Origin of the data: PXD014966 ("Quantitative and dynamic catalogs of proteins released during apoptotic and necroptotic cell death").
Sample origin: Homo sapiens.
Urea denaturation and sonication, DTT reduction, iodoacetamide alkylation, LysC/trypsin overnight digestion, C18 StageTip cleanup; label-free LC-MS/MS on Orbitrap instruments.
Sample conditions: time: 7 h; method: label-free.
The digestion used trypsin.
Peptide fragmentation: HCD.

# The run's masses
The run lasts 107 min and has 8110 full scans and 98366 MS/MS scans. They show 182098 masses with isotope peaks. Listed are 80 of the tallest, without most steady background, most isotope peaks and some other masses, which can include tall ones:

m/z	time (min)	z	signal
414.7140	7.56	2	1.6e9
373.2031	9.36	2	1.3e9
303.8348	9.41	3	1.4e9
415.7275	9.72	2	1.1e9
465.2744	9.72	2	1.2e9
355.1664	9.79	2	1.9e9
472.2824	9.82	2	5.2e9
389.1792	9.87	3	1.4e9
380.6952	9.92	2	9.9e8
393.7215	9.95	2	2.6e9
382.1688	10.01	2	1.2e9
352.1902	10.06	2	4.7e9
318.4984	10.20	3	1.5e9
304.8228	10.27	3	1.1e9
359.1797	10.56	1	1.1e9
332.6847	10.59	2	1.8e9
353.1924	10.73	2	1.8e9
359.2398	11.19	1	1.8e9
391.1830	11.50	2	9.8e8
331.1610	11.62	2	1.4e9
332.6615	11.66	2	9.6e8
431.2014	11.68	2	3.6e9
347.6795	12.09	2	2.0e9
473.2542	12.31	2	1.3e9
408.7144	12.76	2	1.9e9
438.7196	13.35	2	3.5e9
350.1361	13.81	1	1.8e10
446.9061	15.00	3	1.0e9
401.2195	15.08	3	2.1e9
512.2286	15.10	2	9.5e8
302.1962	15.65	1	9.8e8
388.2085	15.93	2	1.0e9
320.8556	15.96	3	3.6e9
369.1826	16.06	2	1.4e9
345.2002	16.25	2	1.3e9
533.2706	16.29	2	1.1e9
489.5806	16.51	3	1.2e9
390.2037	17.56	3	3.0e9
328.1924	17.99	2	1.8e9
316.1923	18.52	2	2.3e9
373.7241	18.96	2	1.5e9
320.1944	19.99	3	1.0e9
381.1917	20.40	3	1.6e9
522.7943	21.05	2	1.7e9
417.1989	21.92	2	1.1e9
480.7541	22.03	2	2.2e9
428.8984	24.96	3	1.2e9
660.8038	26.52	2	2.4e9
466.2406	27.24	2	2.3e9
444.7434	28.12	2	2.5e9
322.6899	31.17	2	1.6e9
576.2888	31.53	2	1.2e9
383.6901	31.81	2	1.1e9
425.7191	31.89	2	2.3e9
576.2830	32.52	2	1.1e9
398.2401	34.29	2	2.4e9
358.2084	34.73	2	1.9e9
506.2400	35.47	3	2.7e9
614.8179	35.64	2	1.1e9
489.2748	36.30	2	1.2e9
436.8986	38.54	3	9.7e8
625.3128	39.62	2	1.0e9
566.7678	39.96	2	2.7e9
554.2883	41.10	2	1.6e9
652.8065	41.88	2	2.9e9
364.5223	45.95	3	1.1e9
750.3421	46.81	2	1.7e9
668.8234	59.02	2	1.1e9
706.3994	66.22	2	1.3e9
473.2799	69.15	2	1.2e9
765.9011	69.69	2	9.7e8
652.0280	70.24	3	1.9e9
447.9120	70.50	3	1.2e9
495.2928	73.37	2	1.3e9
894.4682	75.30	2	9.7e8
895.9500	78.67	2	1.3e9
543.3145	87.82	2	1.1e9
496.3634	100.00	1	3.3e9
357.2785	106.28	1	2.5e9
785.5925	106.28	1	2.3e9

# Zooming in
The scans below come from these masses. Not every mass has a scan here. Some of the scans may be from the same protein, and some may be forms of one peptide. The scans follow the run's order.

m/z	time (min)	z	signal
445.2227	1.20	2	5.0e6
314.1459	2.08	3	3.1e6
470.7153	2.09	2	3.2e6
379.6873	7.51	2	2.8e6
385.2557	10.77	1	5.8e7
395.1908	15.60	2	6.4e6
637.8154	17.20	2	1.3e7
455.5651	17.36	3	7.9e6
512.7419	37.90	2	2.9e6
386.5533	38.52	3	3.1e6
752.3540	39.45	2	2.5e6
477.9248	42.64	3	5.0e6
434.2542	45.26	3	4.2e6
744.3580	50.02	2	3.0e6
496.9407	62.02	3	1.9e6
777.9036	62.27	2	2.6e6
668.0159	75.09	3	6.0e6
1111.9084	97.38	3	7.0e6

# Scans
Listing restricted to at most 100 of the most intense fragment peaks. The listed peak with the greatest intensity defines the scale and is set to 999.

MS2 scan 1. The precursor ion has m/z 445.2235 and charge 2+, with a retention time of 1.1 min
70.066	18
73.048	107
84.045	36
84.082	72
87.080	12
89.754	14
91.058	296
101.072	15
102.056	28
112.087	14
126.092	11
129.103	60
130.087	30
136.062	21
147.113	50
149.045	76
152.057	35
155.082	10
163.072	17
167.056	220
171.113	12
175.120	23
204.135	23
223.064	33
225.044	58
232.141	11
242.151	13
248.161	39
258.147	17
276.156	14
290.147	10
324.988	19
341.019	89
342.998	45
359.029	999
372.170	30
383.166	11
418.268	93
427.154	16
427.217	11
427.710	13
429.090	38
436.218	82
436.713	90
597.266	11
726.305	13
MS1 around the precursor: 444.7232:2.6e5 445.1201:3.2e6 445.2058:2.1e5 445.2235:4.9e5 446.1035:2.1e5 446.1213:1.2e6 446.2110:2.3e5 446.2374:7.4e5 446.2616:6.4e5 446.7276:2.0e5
Assignments: 147.113 y1 +K | 276.156 y2 +E | 372.170 b6 2+ | 129.103 y1-H2O | 130.087 y1-NH3 | 258.147 y2-H2O | 597.266 b5-NH3 | 726.305 b6-NH3 | 101.072 a1 | 436.218 precursor-H2O 2+ | 436.713 precursor-NH3 2+ | 84.045 imm(E-H2O) | 84.082 imm(K-NH3) | 102.056 imm(E) | 112.087 imm(R-NH3)
Best candidate: QAEREEK
Match confidence: 0.90

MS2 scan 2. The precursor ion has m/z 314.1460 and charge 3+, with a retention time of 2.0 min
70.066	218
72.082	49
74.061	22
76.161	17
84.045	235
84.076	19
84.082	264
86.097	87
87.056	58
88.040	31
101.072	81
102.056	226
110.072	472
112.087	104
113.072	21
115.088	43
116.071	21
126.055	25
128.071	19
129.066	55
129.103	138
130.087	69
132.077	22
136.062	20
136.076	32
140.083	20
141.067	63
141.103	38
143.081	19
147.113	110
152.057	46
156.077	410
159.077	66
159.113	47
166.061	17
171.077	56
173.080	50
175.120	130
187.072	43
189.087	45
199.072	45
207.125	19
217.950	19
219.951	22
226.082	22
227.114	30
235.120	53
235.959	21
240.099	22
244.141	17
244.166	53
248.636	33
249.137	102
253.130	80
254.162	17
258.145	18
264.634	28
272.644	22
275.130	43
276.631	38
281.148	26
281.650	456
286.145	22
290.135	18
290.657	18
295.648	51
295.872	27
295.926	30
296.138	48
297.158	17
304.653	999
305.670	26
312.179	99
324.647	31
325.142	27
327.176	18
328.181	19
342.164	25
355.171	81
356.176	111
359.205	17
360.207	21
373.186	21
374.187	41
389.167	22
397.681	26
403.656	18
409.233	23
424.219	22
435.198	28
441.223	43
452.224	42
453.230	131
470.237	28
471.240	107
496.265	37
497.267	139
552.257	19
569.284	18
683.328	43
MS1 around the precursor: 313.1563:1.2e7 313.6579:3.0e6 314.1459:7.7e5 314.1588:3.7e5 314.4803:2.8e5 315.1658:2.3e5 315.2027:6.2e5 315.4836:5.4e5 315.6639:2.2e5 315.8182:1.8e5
Assignments: 175.120 y1 +R | 312.179 y2 +H | 441.223 y3 +E | 569.284 y4 +Q | 683.328 y5 +N | 342.164 y5 2+ | 435.198 y7 2+ +GE | 129.066 b2 +AG | 552.257 y4-NH3 | 276.631 y4-NH3 2+ | 397.681 y6-H2O 2+ | 240.099 b3-H2O | 101.072 a2 | 84.045 imm(E-H2O) | 87.056 imm(N) | 102.056 imm(E) | 110.072 imm(H) | 112.087 imm(R-NH3)
Best candidate: AGENQEHR
Match confidence: 0.99

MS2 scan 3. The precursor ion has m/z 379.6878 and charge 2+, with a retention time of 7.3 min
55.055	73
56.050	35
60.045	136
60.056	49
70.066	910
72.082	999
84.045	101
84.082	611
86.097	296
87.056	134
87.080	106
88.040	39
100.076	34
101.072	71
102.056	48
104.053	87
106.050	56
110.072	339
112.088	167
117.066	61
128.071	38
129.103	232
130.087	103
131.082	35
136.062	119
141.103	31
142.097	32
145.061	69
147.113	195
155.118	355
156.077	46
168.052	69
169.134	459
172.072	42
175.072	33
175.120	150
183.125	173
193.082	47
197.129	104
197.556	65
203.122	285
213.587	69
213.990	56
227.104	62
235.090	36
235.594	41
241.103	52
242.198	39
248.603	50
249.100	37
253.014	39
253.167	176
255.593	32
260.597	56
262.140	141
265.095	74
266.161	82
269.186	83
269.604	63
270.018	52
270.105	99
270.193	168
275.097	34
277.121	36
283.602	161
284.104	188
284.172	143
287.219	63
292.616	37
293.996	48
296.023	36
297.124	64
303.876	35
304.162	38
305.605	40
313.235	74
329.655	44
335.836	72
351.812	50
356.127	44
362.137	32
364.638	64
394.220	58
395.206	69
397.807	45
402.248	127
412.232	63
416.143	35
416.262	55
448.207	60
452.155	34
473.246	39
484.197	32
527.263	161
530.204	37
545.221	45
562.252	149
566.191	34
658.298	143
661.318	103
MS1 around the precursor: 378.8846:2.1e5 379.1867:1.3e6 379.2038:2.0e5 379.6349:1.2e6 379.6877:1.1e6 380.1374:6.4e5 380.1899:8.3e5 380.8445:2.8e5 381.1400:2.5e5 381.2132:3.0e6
Assignments: 147.113 y1 +K | 262.140 y2 +D | 448.207 y4 +GE | 562.252 y5 +N | 661.318 y6 +V | 197.129 b2 +PV | 129.103 y1-H2O | 130.087 y1-NH3 | 545.221 y5-NH3 | 169.134 a2 | 416.143 NGED internal | 70.066 imm(P) | 72.082 imm(V) | 84.045 imm(E-H2O) | 84.082 imm(K-NH3) | 87.056 imm(N) | 88.040 imm(D) | 102.056 imm(E)
Best candidate: PVNGEDK
Match confidence: 0.65
Other candidates: other - 0.35

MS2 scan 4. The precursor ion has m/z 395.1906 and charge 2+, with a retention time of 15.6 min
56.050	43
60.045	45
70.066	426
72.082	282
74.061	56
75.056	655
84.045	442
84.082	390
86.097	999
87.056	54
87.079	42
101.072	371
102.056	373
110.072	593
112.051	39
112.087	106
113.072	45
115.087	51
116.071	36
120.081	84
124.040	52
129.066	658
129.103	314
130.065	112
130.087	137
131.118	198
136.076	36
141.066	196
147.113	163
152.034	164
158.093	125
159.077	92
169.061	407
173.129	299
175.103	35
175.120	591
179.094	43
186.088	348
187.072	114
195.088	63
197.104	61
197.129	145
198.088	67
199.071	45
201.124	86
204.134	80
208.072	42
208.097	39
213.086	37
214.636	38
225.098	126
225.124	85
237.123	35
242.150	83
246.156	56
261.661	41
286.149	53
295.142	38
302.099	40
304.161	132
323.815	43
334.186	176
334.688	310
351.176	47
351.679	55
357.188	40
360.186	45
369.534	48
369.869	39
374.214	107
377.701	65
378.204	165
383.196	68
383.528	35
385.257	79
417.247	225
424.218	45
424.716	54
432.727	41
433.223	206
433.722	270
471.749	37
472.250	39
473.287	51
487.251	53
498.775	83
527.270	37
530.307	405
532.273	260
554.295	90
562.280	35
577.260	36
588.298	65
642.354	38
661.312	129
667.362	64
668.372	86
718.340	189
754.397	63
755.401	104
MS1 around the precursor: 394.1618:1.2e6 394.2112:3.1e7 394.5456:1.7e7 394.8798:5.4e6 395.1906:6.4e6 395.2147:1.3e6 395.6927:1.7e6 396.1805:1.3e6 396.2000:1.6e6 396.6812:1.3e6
Assignments: 175.120 y1 +R | 304.161 y2 +E | 417.247 y3 +L | 532.273 y4 +D | 661.312 y5 +E | 718.340 y6 +G | 129.066 b2 +AG | 158.093 y1-NH3 | 286.149 y2-H2O | 101.072 a2 | 302.099 GED internal | 84.045 imm(E-H2O) | 86.097 imm(L/I) | 102.056 imm(E) | 112.087 imm(R-NH3)
Best candidate: AGEDLER
Match confidence: 0.99
Probable second peptide in the scan: GQLQSHGVQAR [z=3] - 186.088 b2 | 246.156 y2 | 374.214 y3 | 473.287 y4 | 530.307 y5 | 667.362 y6 | 754.397 y7

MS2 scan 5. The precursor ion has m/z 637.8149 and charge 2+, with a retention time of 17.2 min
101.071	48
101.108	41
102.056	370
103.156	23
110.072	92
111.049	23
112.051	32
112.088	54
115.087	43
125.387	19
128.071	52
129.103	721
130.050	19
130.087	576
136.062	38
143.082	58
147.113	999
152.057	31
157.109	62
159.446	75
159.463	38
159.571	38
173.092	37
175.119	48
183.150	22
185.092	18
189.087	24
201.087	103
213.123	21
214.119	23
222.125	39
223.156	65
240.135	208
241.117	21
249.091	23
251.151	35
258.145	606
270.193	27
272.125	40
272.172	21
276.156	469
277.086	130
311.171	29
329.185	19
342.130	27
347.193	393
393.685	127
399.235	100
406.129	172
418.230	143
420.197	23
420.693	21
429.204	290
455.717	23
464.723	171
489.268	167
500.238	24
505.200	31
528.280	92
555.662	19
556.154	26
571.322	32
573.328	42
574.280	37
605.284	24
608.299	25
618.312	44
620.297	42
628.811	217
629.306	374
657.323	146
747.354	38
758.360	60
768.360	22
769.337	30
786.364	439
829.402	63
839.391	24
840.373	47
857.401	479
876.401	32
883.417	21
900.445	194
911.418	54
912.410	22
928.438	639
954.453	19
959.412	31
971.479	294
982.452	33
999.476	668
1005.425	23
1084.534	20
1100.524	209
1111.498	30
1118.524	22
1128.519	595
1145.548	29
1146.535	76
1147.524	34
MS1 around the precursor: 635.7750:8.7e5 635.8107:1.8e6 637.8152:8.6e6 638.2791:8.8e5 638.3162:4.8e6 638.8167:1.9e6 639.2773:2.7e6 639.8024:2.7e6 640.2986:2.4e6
Assignments: 147.113 y1 +K | 276.156 y2 +E | 347.193 y3 +A | 418.230 y4 +A | 489.268 y5 +A | 618.312 y6 +E | 747.354 y7 +E | 876.401 y8 +E | 1118.524 y10 +LE | 270.193 b2 +RL | 399.235 b3 +E | 528.280 b4 +E | 657.323 b5 +E | 786.364 b6 +E | 393.685 b6 2+ | 857.401 b7 +A | 429.204 b7 2+ | 928.438 b8 +A | 464.723 b8 2+ | 999.476 b9 +A | 500.238 b9 2+ | 1128.519 b10 +E | 129.103 y1-H2O | 130.087 y1-NH3 | 258.145 y2-H2O | 329.185 y3-H2O | 768.360 b6-H2O | 769.337 b6-NH3 | 839.391 b7-H2O | 840.373 b7-NH3 | 420.197 b7-H2O 2+ | 420.693 b7-NH3 2+ | 911.418 b8-NH3 | 455.717 b8-H2O 2+ | 982.452 b9-NH3 | 1111.498 b10-NH3 | 829.402 a7 | 900.445 a8 | 971.479 a9 | 1100.524 a10 | 628.811 precursor-H2O 2+ | 629.306 precursor-NH3 2+ | 115.087 AA-CO internal | 143.082 AA internal | 173.092 EA-CO internal | 201.087 EA internal | 214.119 AAA internal | 272.125 EAA internal | 101.108 imm(K) | 102.056 imm(E) | 112.088 imm(R-NH3)
Best candidate: RLEEEEAAAEK
Match confidence: 0.99

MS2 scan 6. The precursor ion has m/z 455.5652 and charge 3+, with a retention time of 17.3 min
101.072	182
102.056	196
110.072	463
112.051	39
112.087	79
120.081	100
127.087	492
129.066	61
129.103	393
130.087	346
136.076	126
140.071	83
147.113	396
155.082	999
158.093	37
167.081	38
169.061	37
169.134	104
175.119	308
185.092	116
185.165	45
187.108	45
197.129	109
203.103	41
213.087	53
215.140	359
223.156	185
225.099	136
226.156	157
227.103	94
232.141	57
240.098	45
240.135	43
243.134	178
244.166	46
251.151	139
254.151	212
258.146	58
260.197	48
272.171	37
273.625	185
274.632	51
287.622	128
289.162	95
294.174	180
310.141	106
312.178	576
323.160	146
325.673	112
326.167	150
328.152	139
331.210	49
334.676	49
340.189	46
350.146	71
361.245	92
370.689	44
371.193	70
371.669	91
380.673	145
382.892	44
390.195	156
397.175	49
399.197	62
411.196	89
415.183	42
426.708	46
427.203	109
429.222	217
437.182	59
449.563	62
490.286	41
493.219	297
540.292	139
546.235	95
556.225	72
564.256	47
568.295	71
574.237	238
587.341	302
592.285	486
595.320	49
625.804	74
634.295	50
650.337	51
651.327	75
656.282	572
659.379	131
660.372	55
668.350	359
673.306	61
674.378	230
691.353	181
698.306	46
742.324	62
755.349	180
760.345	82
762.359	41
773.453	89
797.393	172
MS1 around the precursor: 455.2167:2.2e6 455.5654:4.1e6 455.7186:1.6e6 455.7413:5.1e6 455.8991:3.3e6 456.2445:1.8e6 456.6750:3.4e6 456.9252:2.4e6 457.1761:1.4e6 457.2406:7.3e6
Assignments: 147.113 y1 +K | 260.197 y2 +I | 361.245 y3 +T | 490.286 y4 +E | 587.341 y5 +P | 294.174 y5 2+ | 674.378 y6 +S | 129.103 y1-H2O | 130.087 y1-NH3 | 213.087 b2-H2O | 350.146 b3-H2O | 437.182 b4-H2O | 574.237 b5-H2O | 287.622 b5-H2O 2+ | 673.306 b6-H2O | 760.345 b7-H2O | 380.673 b7-H2O 2+ | 102.056 a1 | 203.103 a2 | 449.563 precursor-H2O 3+ | 310.141 PET-H2O internal | 328.152 PET internal | 415.183 SPET internal | 110.072 imm(H)
Best candidate: ETHSHVSPETIK
Match confidence: 0.99

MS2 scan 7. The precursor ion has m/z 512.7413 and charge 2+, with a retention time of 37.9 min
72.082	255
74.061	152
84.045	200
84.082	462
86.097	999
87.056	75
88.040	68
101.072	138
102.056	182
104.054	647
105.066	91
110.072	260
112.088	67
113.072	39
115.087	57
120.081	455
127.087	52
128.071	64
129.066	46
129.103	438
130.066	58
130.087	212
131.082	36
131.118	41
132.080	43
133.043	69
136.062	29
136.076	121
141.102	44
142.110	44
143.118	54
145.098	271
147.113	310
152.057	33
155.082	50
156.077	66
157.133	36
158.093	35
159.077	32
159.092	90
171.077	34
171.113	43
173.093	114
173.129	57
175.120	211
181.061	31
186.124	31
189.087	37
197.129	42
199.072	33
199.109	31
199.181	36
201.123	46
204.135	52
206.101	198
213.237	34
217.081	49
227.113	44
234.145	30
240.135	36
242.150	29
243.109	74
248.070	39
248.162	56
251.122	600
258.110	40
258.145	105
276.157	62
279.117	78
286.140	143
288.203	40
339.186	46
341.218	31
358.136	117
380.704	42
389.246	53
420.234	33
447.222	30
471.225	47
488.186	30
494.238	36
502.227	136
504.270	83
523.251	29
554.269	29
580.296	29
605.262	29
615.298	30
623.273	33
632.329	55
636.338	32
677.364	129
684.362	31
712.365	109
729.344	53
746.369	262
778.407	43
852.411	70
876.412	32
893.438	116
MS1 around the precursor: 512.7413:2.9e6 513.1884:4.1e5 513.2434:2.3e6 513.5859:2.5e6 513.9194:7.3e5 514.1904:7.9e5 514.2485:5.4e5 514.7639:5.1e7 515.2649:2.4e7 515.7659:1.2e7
Assignments: 147.113 y1 +K | 276.157 y2 +E | 389.246 y3 +I | 504.270 y4 +D | 632.329 y5 +Q | 746.369 y6 +N | 893.438 y7 +F | 447.222 y7 2+ | 279.117 b2 +MF | 129.103 y1-H2O | 130.087 y1-NH3 | 258.145 y2-H2O | 615.298 y5-NH3 | 729.344 y6-NH3 | 876.412 y7-NH3 | 251.122 a2 | 358.136 NQD internal | 471.225 NQDI internal | 84.045 imm(E-H2O) | 84.082 imm(K-NH3) | 86.097 imm(L/I) | 87.056 imm(N) | 88.040 imm(D) | 101.072 imm(Q) | 102.056 imm(E) | 104.054 imm(M) | 120.081 imm(F)
Best candidate: MFNQDIEK
Match confidence: 0.99

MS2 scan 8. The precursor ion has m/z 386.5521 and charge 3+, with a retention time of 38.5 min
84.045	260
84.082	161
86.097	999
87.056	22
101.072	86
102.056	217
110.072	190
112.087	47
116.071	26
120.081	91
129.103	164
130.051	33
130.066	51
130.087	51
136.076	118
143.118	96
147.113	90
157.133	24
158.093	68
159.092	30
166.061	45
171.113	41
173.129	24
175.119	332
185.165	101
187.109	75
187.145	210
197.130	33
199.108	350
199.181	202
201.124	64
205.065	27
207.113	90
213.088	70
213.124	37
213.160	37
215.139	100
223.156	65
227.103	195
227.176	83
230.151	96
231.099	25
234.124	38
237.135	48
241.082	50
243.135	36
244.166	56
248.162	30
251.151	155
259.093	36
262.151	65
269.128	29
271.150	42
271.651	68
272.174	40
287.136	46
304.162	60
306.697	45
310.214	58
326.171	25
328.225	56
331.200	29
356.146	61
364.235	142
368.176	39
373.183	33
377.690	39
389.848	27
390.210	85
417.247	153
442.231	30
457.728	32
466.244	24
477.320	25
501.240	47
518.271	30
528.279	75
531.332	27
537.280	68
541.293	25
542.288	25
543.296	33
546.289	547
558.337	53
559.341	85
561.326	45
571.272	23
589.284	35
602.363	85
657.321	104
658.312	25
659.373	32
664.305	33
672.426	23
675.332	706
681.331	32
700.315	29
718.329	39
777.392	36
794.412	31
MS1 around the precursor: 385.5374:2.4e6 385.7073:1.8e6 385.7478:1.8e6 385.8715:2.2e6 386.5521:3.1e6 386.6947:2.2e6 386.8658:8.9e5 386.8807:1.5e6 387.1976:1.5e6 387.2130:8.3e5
Assignments: 175.119 y1 +R | 262.151 y2 +S | 390.210 y3 +Q | 518.271 y4 +Q | 681.331 y5 +Y | 794.412 y6 +I | 466.244 y7 2+ +H | 227.176 b2 +LL | 364.235 b3 +H | 477.320 b4 +I | 158.093 y1-NH3 | 373.183 y3-NH3 | 501.240 y4-NH3 | 664.305 y5-NH3 | 777.392 y6-NH3 | 457.728 y7-NH3 2+ | 199.181 a2 | 84.045 imm(Q-NH3) | 86.097 imm(L/I) | 101.072 imm(Q) | 110.072 imm(H) | 112.087 imm(R-NH3) | 136.076 imm(Y)
Best candidate: LLHIYQQSR
Match confidence: 0.99

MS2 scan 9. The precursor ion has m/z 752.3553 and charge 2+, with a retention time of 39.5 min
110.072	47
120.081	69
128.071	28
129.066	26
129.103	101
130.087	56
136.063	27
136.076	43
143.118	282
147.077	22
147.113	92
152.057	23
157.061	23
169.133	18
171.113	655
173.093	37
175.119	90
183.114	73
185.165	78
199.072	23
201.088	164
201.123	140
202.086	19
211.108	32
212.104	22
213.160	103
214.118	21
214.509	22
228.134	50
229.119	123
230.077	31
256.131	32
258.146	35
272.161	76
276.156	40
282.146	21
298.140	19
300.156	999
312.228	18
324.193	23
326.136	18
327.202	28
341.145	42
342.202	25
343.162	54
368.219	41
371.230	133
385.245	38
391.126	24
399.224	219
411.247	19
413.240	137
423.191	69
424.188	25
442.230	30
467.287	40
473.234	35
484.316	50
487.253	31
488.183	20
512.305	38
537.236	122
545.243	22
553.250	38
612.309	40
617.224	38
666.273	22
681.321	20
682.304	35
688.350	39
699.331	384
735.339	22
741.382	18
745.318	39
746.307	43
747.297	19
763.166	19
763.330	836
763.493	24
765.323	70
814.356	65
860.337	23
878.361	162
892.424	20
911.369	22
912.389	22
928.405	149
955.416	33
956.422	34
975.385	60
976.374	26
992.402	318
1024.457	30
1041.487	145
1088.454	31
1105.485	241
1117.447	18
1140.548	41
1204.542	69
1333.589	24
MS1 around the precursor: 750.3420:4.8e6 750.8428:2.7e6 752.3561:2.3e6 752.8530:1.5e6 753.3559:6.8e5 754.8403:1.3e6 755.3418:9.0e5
Assignments: 147.113 y1 +K | 276.156 y2 +E | 423.191 y3 +M(ox) | 537.236 y4 +N | 666.273 y5 +E | 763.330 y6 +P | 878.361 y7 +D | 992.402 y8 +N | 1105.485 y9 +L | 553.250 y9 2+ | 1333.589 y11 +EV | 171.113 b2 +VA | 300.156 b3 +E | 399.224 b4 +V | 512.305 b5 +L | 741.382 b7 +ND | 129.103 y1-H2O | 130.087 y1-NH3 | 258.146 y2-H2O | 473.234 y4-CH4SO | 699.331 y6-CH4SO | 745.318 y6-H2O | 746.307 y6-NH3 | 814.356 y7-CH4SO | 928.405 y8-CH4SO | 1041.487 y9-CH4SO | 1088.454 y9-NH3 | 1140.548 y10-CH4SO | 282.146 b3-H2O | 143.118 a2 | 272.161 a3 | 371.230 a4 | 484.316 a5 | 173.093 AE-CO internal | 185.165 VL-CO internal | 201.088 AE internal | 201.123 EV-CO internal | 211.108 EV-H2O internal | 213.160 VL internal | 228.134 LN internal | 229.119 EV internal | 230.077 ND internal | 324.193 EVL-H2O internal | 327.202 VLN internal | 341.145 PEN internal | 342.202 EVL internal | 343.162 LND internal | 391.126 ENM(ox) internal | 413.240 AEVL internal | 442.230 VLND internal | 488.183 PENM(ox) internal | 617.224 PENM(ox)E internal
Best candidate: VAEVLNDPENM(ox)EK
Match confidence: 0.99

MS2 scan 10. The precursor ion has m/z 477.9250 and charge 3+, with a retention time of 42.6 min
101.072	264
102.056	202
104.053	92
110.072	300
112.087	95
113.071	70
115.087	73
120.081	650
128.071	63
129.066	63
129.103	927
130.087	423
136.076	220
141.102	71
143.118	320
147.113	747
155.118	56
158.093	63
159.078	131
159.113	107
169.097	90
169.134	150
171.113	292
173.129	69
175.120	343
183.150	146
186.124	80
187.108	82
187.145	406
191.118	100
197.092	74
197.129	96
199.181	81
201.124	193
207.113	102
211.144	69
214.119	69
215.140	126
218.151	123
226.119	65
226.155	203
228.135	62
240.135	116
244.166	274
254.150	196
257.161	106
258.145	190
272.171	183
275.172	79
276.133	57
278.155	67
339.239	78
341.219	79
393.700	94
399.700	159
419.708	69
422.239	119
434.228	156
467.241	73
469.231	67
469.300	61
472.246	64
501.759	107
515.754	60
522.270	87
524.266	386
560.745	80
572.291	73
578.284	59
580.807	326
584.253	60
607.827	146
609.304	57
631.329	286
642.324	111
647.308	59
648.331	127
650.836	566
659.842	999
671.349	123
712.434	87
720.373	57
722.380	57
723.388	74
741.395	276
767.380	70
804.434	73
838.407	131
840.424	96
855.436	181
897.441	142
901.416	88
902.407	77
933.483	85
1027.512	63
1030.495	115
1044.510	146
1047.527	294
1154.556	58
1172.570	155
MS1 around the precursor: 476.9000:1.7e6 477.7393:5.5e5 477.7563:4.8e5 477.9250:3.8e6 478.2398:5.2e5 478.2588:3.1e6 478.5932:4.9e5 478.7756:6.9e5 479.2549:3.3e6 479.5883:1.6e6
Assignments: 147.113 y1 +K | 275.172 y2 +Q | 422.239 y3 +F | 648.331 y5 +PE | 804.434 y6 +R | 933.483 y7 +E | 467.241 y7 2+ | 1047.527 y8 +N | 524.266 y8 2+ | 580.807 y9 2+ +I | 631.329 y10 2+ +T | 659.842 y11 2+ +G | 171.113 b2 +LG | 129.103 y1-H2O | 130.087 y1-NH3 | 257.161 y2-H2O | 258.145 y2-NH3 | 1030.495 y8-NH3 | 515.754 y8-NH3 2+ | 572.291 y9-NH3 2+ | 650.836 y11-H2O 2+ | 254.150 b3-H2O | 143.118 a2 | 244.166 a3 | 472.246 precursor-NH3 3+ | 159.078 GT internal | 187.145 TI-CO internal | 197.129 TI-H2O internal | 215.140 TI internal | 228.135 IN internal | 276.133 FQ internal | 101.072 imm(Q) | 102.056 imm(E) | 112.087 imm(R-NH3) | 120.081 imm(F)
Best candidate: LGTINERPEFQK
Match confidence: 0.99

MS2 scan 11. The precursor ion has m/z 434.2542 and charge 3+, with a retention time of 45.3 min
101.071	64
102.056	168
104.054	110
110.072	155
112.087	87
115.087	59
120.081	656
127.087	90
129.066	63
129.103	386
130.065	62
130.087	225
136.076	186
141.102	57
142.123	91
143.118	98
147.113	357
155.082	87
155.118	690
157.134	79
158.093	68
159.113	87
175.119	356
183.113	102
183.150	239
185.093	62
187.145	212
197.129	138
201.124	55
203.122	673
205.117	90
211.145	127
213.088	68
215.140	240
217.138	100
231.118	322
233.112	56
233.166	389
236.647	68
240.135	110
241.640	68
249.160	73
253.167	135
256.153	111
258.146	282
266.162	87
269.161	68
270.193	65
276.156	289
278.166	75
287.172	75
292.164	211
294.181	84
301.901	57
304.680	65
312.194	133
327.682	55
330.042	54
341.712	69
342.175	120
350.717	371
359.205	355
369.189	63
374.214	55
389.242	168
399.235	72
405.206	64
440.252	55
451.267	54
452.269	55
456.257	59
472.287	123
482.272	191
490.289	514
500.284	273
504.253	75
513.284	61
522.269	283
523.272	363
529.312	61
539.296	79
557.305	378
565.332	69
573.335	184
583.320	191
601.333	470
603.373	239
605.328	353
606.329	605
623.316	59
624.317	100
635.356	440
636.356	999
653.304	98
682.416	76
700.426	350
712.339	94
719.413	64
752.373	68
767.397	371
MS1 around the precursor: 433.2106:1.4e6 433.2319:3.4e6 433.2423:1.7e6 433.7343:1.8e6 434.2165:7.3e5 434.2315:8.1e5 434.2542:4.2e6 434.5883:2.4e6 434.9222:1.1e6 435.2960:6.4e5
Assignments: 147.113 y1 +K | 276.156 y2 +E | 389.242 y3 +I | 490.289 y4 +T | 603.373 y5 +L | 700.426 y6 +P | 350.717 y6 2+ | 270.193 b2 +LR | 399.235 b3 +E | 500.284 b4 +T | 601.333 b5 +T | 129.103 y1-H2O | 130.087 y1-NH3 | 258.146 y2-H2O | 682.416 y6-H2O | 341.712 y6-H2O 2+ | 253.167 b2-NH3 | 127.087 b2-NH3 2+ | 482.272 b4-H2O | 241.640 b4-H2O 2+ | 583.320 b5-H2O | 292.164 b5-H2O 2+ | 472.287 a4 | 573.335 a5 | 294.181 TPL-H2O internal | 312.194 TPL internal | 102.056 imm(E) | 112.087 imm(R-NH3)
Best candidate: LRETTPLTIEK
Match confidence: 0.99

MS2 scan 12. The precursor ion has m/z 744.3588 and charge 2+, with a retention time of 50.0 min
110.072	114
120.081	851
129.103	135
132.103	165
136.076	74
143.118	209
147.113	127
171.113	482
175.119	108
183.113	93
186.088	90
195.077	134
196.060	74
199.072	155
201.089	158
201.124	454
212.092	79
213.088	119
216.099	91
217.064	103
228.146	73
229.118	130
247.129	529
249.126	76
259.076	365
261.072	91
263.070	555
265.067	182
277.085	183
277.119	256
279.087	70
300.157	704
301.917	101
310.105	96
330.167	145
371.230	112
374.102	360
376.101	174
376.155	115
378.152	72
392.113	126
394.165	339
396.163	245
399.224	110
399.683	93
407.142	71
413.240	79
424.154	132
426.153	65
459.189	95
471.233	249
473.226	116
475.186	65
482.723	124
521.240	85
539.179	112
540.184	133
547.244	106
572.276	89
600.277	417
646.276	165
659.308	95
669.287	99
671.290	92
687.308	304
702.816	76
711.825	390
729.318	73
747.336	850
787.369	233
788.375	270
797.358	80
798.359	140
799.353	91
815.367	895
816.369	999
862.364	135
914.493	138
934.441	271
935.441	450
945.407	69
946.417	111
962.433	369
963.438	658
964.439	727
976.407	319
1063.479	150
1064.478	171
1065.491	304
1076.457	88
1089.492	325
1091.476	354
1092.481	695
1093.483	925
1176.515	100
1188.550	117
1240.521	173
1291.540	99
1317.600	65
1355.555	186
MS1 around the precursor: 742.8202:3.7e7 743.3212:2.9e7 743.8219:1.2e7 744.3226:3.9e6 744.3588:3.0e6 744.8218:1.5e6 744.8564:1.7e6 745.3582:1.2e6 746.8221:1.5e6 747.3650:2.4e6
Compared with scan 9, this peptide measures about 15.99 Da lighter. Recurring here: scan 9's b2, b3, b4 and y1. Moved by the same mass: that scan's y4 to 521.240, y6 to 747.336, y7 to 862.364, y8 to 976.407, y9 to 1089.492.
Assignments: 147.113 y1 +K | 521.240 y4 +NME | 747.336 y6 +PE | 862.364 y7 +D | 976.407 y8 +N | 1089.492 y9 +L | 1188.550 y10 +V | 1317.600 y11 +E | 659.308 y11 2+ | 171.113 b2 +VA | 300.157 b3 +E | 399.224 b4 +V | 129.103 y1-H2O | 729.318 y6-H2O | 143.118 a2 | 371.230 a4
Best candidate: VAEVLNDPENMEK
Match confidence: 0.99
Probable second peptide in the scan: RAGGEESQFEM(ox)DI [z=2] - 132.103 y1 | 228.146 b2 | 247.129 y2 | 394.165 y3 | 471.233 b5 | 600.277 b6 | 687.308 b7 | 815.367 b8 | 962.433 b9 | 1091.476 b10

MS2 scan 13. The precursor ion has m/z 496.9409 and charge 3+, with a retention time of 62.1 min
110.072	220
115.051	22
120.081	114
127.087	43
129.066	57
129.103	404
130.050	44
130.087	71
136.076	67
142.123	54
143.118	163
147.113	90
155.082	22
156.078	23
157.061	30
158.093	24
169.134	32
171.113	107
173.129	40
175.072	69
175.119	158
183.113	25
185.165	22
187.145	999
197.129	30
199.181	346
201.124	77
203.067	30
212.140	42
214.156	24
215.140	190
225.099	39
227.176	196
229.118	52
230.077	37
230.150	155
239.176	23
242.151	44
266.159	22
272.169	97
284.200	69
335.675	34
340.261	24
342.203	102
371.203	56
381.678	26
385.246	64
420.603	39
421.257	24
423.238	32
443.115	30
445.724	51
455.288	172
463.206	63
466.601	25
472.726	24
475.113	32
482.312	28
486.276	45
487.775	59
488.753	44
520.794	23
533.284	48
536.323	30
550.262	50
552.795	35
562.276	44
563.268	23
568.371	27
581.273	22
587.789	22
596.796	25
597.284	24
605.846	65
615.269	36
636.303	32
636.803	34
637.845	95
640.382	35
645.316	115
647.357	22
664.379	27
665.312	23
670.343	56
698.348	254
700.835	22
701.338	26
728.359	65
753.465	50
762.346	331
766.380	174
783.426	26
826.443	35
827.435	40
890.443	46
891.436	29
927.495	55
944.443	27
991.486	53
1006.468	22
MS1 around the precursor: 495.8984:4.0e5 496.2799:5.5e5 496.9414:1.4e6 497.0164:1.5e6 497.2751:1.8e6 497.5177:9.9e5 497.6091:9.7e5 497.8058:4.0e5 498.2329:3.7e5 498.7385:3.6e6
Assignments: 175.119 y1 +R | 550.262 y4 +LM(ox)D | 762.346 y6 +PD | 381.678 y6 2+ | 890.443 y7 +K | 445.724 y7 2+ | 991.486 y8 +T | 552.795 y9 2+ +L | 637.845 y11 2+ +GI | 215.140 b2 +TI | 385.246 b4 +GI | 158.093 y1-NH3 | 698.348 y6-CH4SO | 826.443 y7-CH4SO | 927.495 y8-CH4SO | 520.794 y9-CH4SO 2+ | 605.846 y11-CH4SO 2+ | 197.129 b2-H2O | 187.145 a2
Best candidate: TIGILTKPDLM(ox)DR
Match confidence: 0.99

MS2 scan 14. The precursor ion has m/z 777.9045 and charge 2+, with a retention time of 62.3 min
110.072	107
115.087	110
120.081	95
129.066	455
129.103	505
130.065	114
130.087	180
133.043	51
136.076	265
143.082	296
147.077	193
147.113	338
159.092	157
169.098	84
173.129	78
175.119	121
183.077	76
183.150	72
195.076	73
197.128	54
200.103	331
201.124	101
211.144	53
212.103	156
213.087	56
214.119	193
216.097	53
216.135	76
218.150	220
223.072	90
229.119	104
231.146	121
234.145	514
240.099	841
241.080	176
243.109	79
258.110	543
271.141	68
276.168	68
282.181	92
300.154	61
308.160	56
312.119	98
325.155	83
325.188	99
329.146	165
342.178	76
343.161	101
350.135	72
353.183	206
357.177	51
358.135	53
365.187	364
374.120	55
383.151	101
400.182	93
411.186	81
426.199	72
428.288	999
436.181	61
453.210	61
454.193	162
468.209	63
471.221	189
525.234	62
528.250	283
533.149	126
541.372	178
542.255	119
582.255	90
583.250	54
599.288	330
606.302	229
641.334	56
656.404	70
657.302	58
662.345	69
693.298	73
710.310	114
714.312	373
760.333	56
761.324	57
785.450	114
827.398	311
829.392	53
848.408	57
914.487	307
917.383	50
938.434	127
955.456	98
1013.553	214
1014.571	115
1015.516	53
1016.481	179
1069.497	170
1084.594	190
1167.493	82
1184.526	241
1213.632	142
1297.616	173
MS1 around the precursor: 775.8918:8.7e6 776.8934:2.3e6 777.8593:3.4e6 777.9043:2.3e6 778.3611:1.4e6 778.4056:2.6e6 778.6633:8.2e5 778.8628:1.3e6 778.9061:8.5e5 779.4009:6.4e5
Assignments: 147.113 y1 +K | 218.150 y2 +A | 428.288 y4 +PI | 541.372 y5 +I | 656.404 y6 +D | 914.487 y8 +EE | 1013.553 y9 +V | 1084.594 y10 +A | 1213.632 y11 +E | 143.082 b2 +AA | 214.119 b3 +A | 342.178 b4 +Q | 471.221 b5 +E | 542.255 b6 +A | 129.103 y1-H2O | 130.087 y1-NH3 | 201.124 y2-NH3 | 662.345 y12-H2O 2+ | 325.155 b4-NH3 | 453.210 b5-H2O | 454.193 b5-NH3 | 525.234 b6-NH3 | 115.087 a2 | 271.141 AAQ internal | 282.181 PIA internal | 300.154 EAV internal | 329.146 AQE internal | 374.120 EED internal | 400.182 AAQE internal
Best candidate: AAAQEAVEEDIPIAK
Match confidence: 0.99

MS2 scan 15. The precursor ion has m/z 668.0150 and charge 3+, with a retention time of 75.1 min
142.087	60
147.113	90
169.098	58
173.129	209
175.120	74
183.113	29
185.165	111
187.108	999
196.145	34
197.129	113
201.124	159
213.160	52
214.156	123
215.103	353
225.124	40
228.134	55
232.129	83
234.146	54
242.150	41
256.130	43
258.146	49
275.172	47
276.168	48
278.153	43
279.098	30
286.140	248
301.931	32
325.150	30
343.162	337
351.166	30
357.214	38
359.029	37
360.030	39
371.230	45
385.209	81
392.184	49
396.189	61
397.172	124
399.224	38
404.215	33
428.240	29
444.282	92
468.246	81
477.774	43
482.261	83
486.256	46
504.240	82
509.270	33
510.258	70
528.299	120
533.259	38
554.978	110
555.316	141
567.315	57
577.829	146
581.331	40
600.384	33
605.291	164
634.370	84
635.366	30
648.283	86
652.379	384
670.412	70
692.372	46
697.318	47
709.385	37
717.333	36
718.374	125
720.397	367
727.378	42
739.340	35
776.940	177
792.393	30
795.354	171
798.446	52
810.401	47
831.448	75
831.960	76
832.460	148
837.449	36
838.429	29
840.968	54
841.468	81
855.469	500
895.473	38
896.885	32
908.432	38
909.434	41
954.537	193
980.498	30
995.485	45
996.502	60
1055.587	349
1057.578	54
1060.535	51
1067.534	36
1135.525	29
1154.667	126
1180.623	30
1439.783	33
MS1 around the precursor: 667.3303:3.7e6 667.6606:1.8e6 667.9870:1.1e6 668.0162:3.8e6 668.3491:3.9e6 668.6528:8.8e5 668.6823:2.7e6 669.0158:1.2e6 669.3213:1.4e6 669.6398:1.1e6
Assignments: none
Best candidate: not identified

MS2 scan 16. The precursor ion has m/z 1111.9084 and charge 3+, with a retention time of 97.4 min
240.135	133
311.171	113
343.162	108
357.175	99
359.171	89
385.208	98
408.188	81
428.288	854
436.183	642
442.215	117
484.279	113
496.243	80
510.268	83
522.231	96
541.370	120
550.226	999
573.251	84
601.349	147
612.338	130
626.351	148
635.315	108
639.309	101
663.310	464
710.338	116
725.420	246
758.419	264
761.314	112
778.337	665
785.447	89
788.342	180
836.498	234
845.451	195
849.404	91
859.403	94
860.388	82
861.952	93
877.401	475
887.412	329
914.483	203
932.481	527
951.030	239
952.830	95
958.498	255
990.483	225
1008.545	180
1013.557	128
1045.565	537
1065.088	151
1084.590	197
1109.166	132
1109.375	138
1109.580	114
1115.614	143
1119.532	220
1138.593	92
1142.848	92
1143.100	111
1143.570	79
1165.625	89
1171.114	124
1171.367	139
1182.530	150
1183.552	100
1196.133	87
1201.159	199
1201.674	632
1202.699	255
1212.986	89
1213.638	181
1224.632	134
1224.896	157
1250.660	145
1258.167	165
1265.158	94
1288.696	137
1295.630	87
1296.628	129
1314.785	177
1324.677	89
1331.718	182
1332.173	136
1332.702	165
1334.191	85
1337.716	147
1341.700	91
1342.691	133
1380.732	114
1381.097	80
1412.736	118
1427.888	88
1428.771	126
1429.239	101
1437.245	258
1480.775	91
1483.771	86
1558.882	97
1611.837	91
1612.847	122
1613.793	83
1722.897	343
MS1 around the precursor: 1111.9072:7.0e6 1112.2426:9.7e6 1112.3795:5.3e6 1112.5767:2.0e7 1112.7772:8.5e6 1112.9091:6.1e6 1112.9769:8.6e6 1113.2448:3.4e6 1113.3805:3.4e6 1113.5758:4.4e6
Relative to scan 14, this peptide measures about 1778.91 Da heavier. The peaks in common include that scan's y4, y5, y8, y9, y10 and y11.
Assignments: 428.288 y4 | 541.370 y5 +I | 785.447 y7 +ED | 914.483 y8 +E | 1013.557 y9 +V | 1084.590 y10 +A | 1213.638 y11 +E | 1341.700 y12 +Q | 1412.736 y13 +A | 1483.771 y14 +A | 1722.897 y17 +PAA | 861.952 y17 2+ | 357.175 b3 +IQD | 626.351 b6 +VGL | 725.420 b7 +V | 1611.837 b17 | 1324.677 y12-NH3 | 1296.628 y27-NH3 2+ | 1480.775 y31-NH3 2+ | 496.243 b5-NH3 | 1342.691 y12 isotope | 1612.847 b17 isotope
Best candidate: IQDVGLVPMGGVMSGAVPAAAAQEAVEEDIPIAK
Match confidence: 0.90

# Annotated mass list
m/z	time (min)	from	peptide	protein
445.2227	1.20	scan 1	QAEREEK	SNRPB
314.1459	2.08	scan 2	AGENQEHR	LSM14A
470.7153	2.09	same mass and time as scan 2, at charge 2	AGENQEHR	LSM14A
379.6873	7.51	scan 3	PVNGEDK (uncertain)	LSM14A, if the peptide is right
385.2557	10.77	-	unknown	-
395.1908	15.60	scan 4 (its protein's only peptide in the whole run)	AGEDLER	C19orf25 (rests on one peptide)
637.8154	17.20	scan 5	RLEEEEAAAEK	SPOUT1
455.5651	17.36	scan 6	ETHSHVSPETIK	RASGRP2
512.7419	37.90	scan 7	MFNQDIEK	MX2
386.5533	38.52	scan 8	LLHIYQQSR	RASGRP2
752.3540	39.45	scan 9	VAEVLNDPENM(ox)EK	KLC1
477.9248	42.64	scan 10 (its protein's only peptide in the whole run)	LGTINERPEFQK	PAN3 (rests on one peptide)
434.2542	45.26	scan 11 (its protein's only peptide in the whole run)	LRETTPLTIEK	CCND3 (rests on one peptide)
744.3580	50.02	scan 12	VAEVLNDPENMEK	KLC1
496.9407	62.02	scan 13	TIGILTKPDLM(ox)DR	MX2
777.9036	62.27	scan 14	AAAQEAVEEDIPIAK	MRPL12
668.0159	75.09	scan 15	unknown	-
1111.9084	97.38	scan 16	IQDVGLVPMGGVMSGAVPAAAAQEAVEEDIPIAK	MRPL12

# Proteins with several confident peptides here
- Scans 6 and 8: 2 peptides of RAS guanyl-releasing protein 2 (RASGRP2, Q7LDG7). These scans cover residues 56-64 and 260-271 of its 609 residues.
- Scans 7 and 13: 2 peptides of Interferon-induced GTP-binding protein Mx2 (MX2, P20592). These scans cover residues 289-301 and 428-435 of its 715 residues.
- Scans 14 and 16: 2 peptides of Large ribosomal subunit protein bL12m (MRPL12, P52815). These scans cover residues 92-125 of its 198 residues.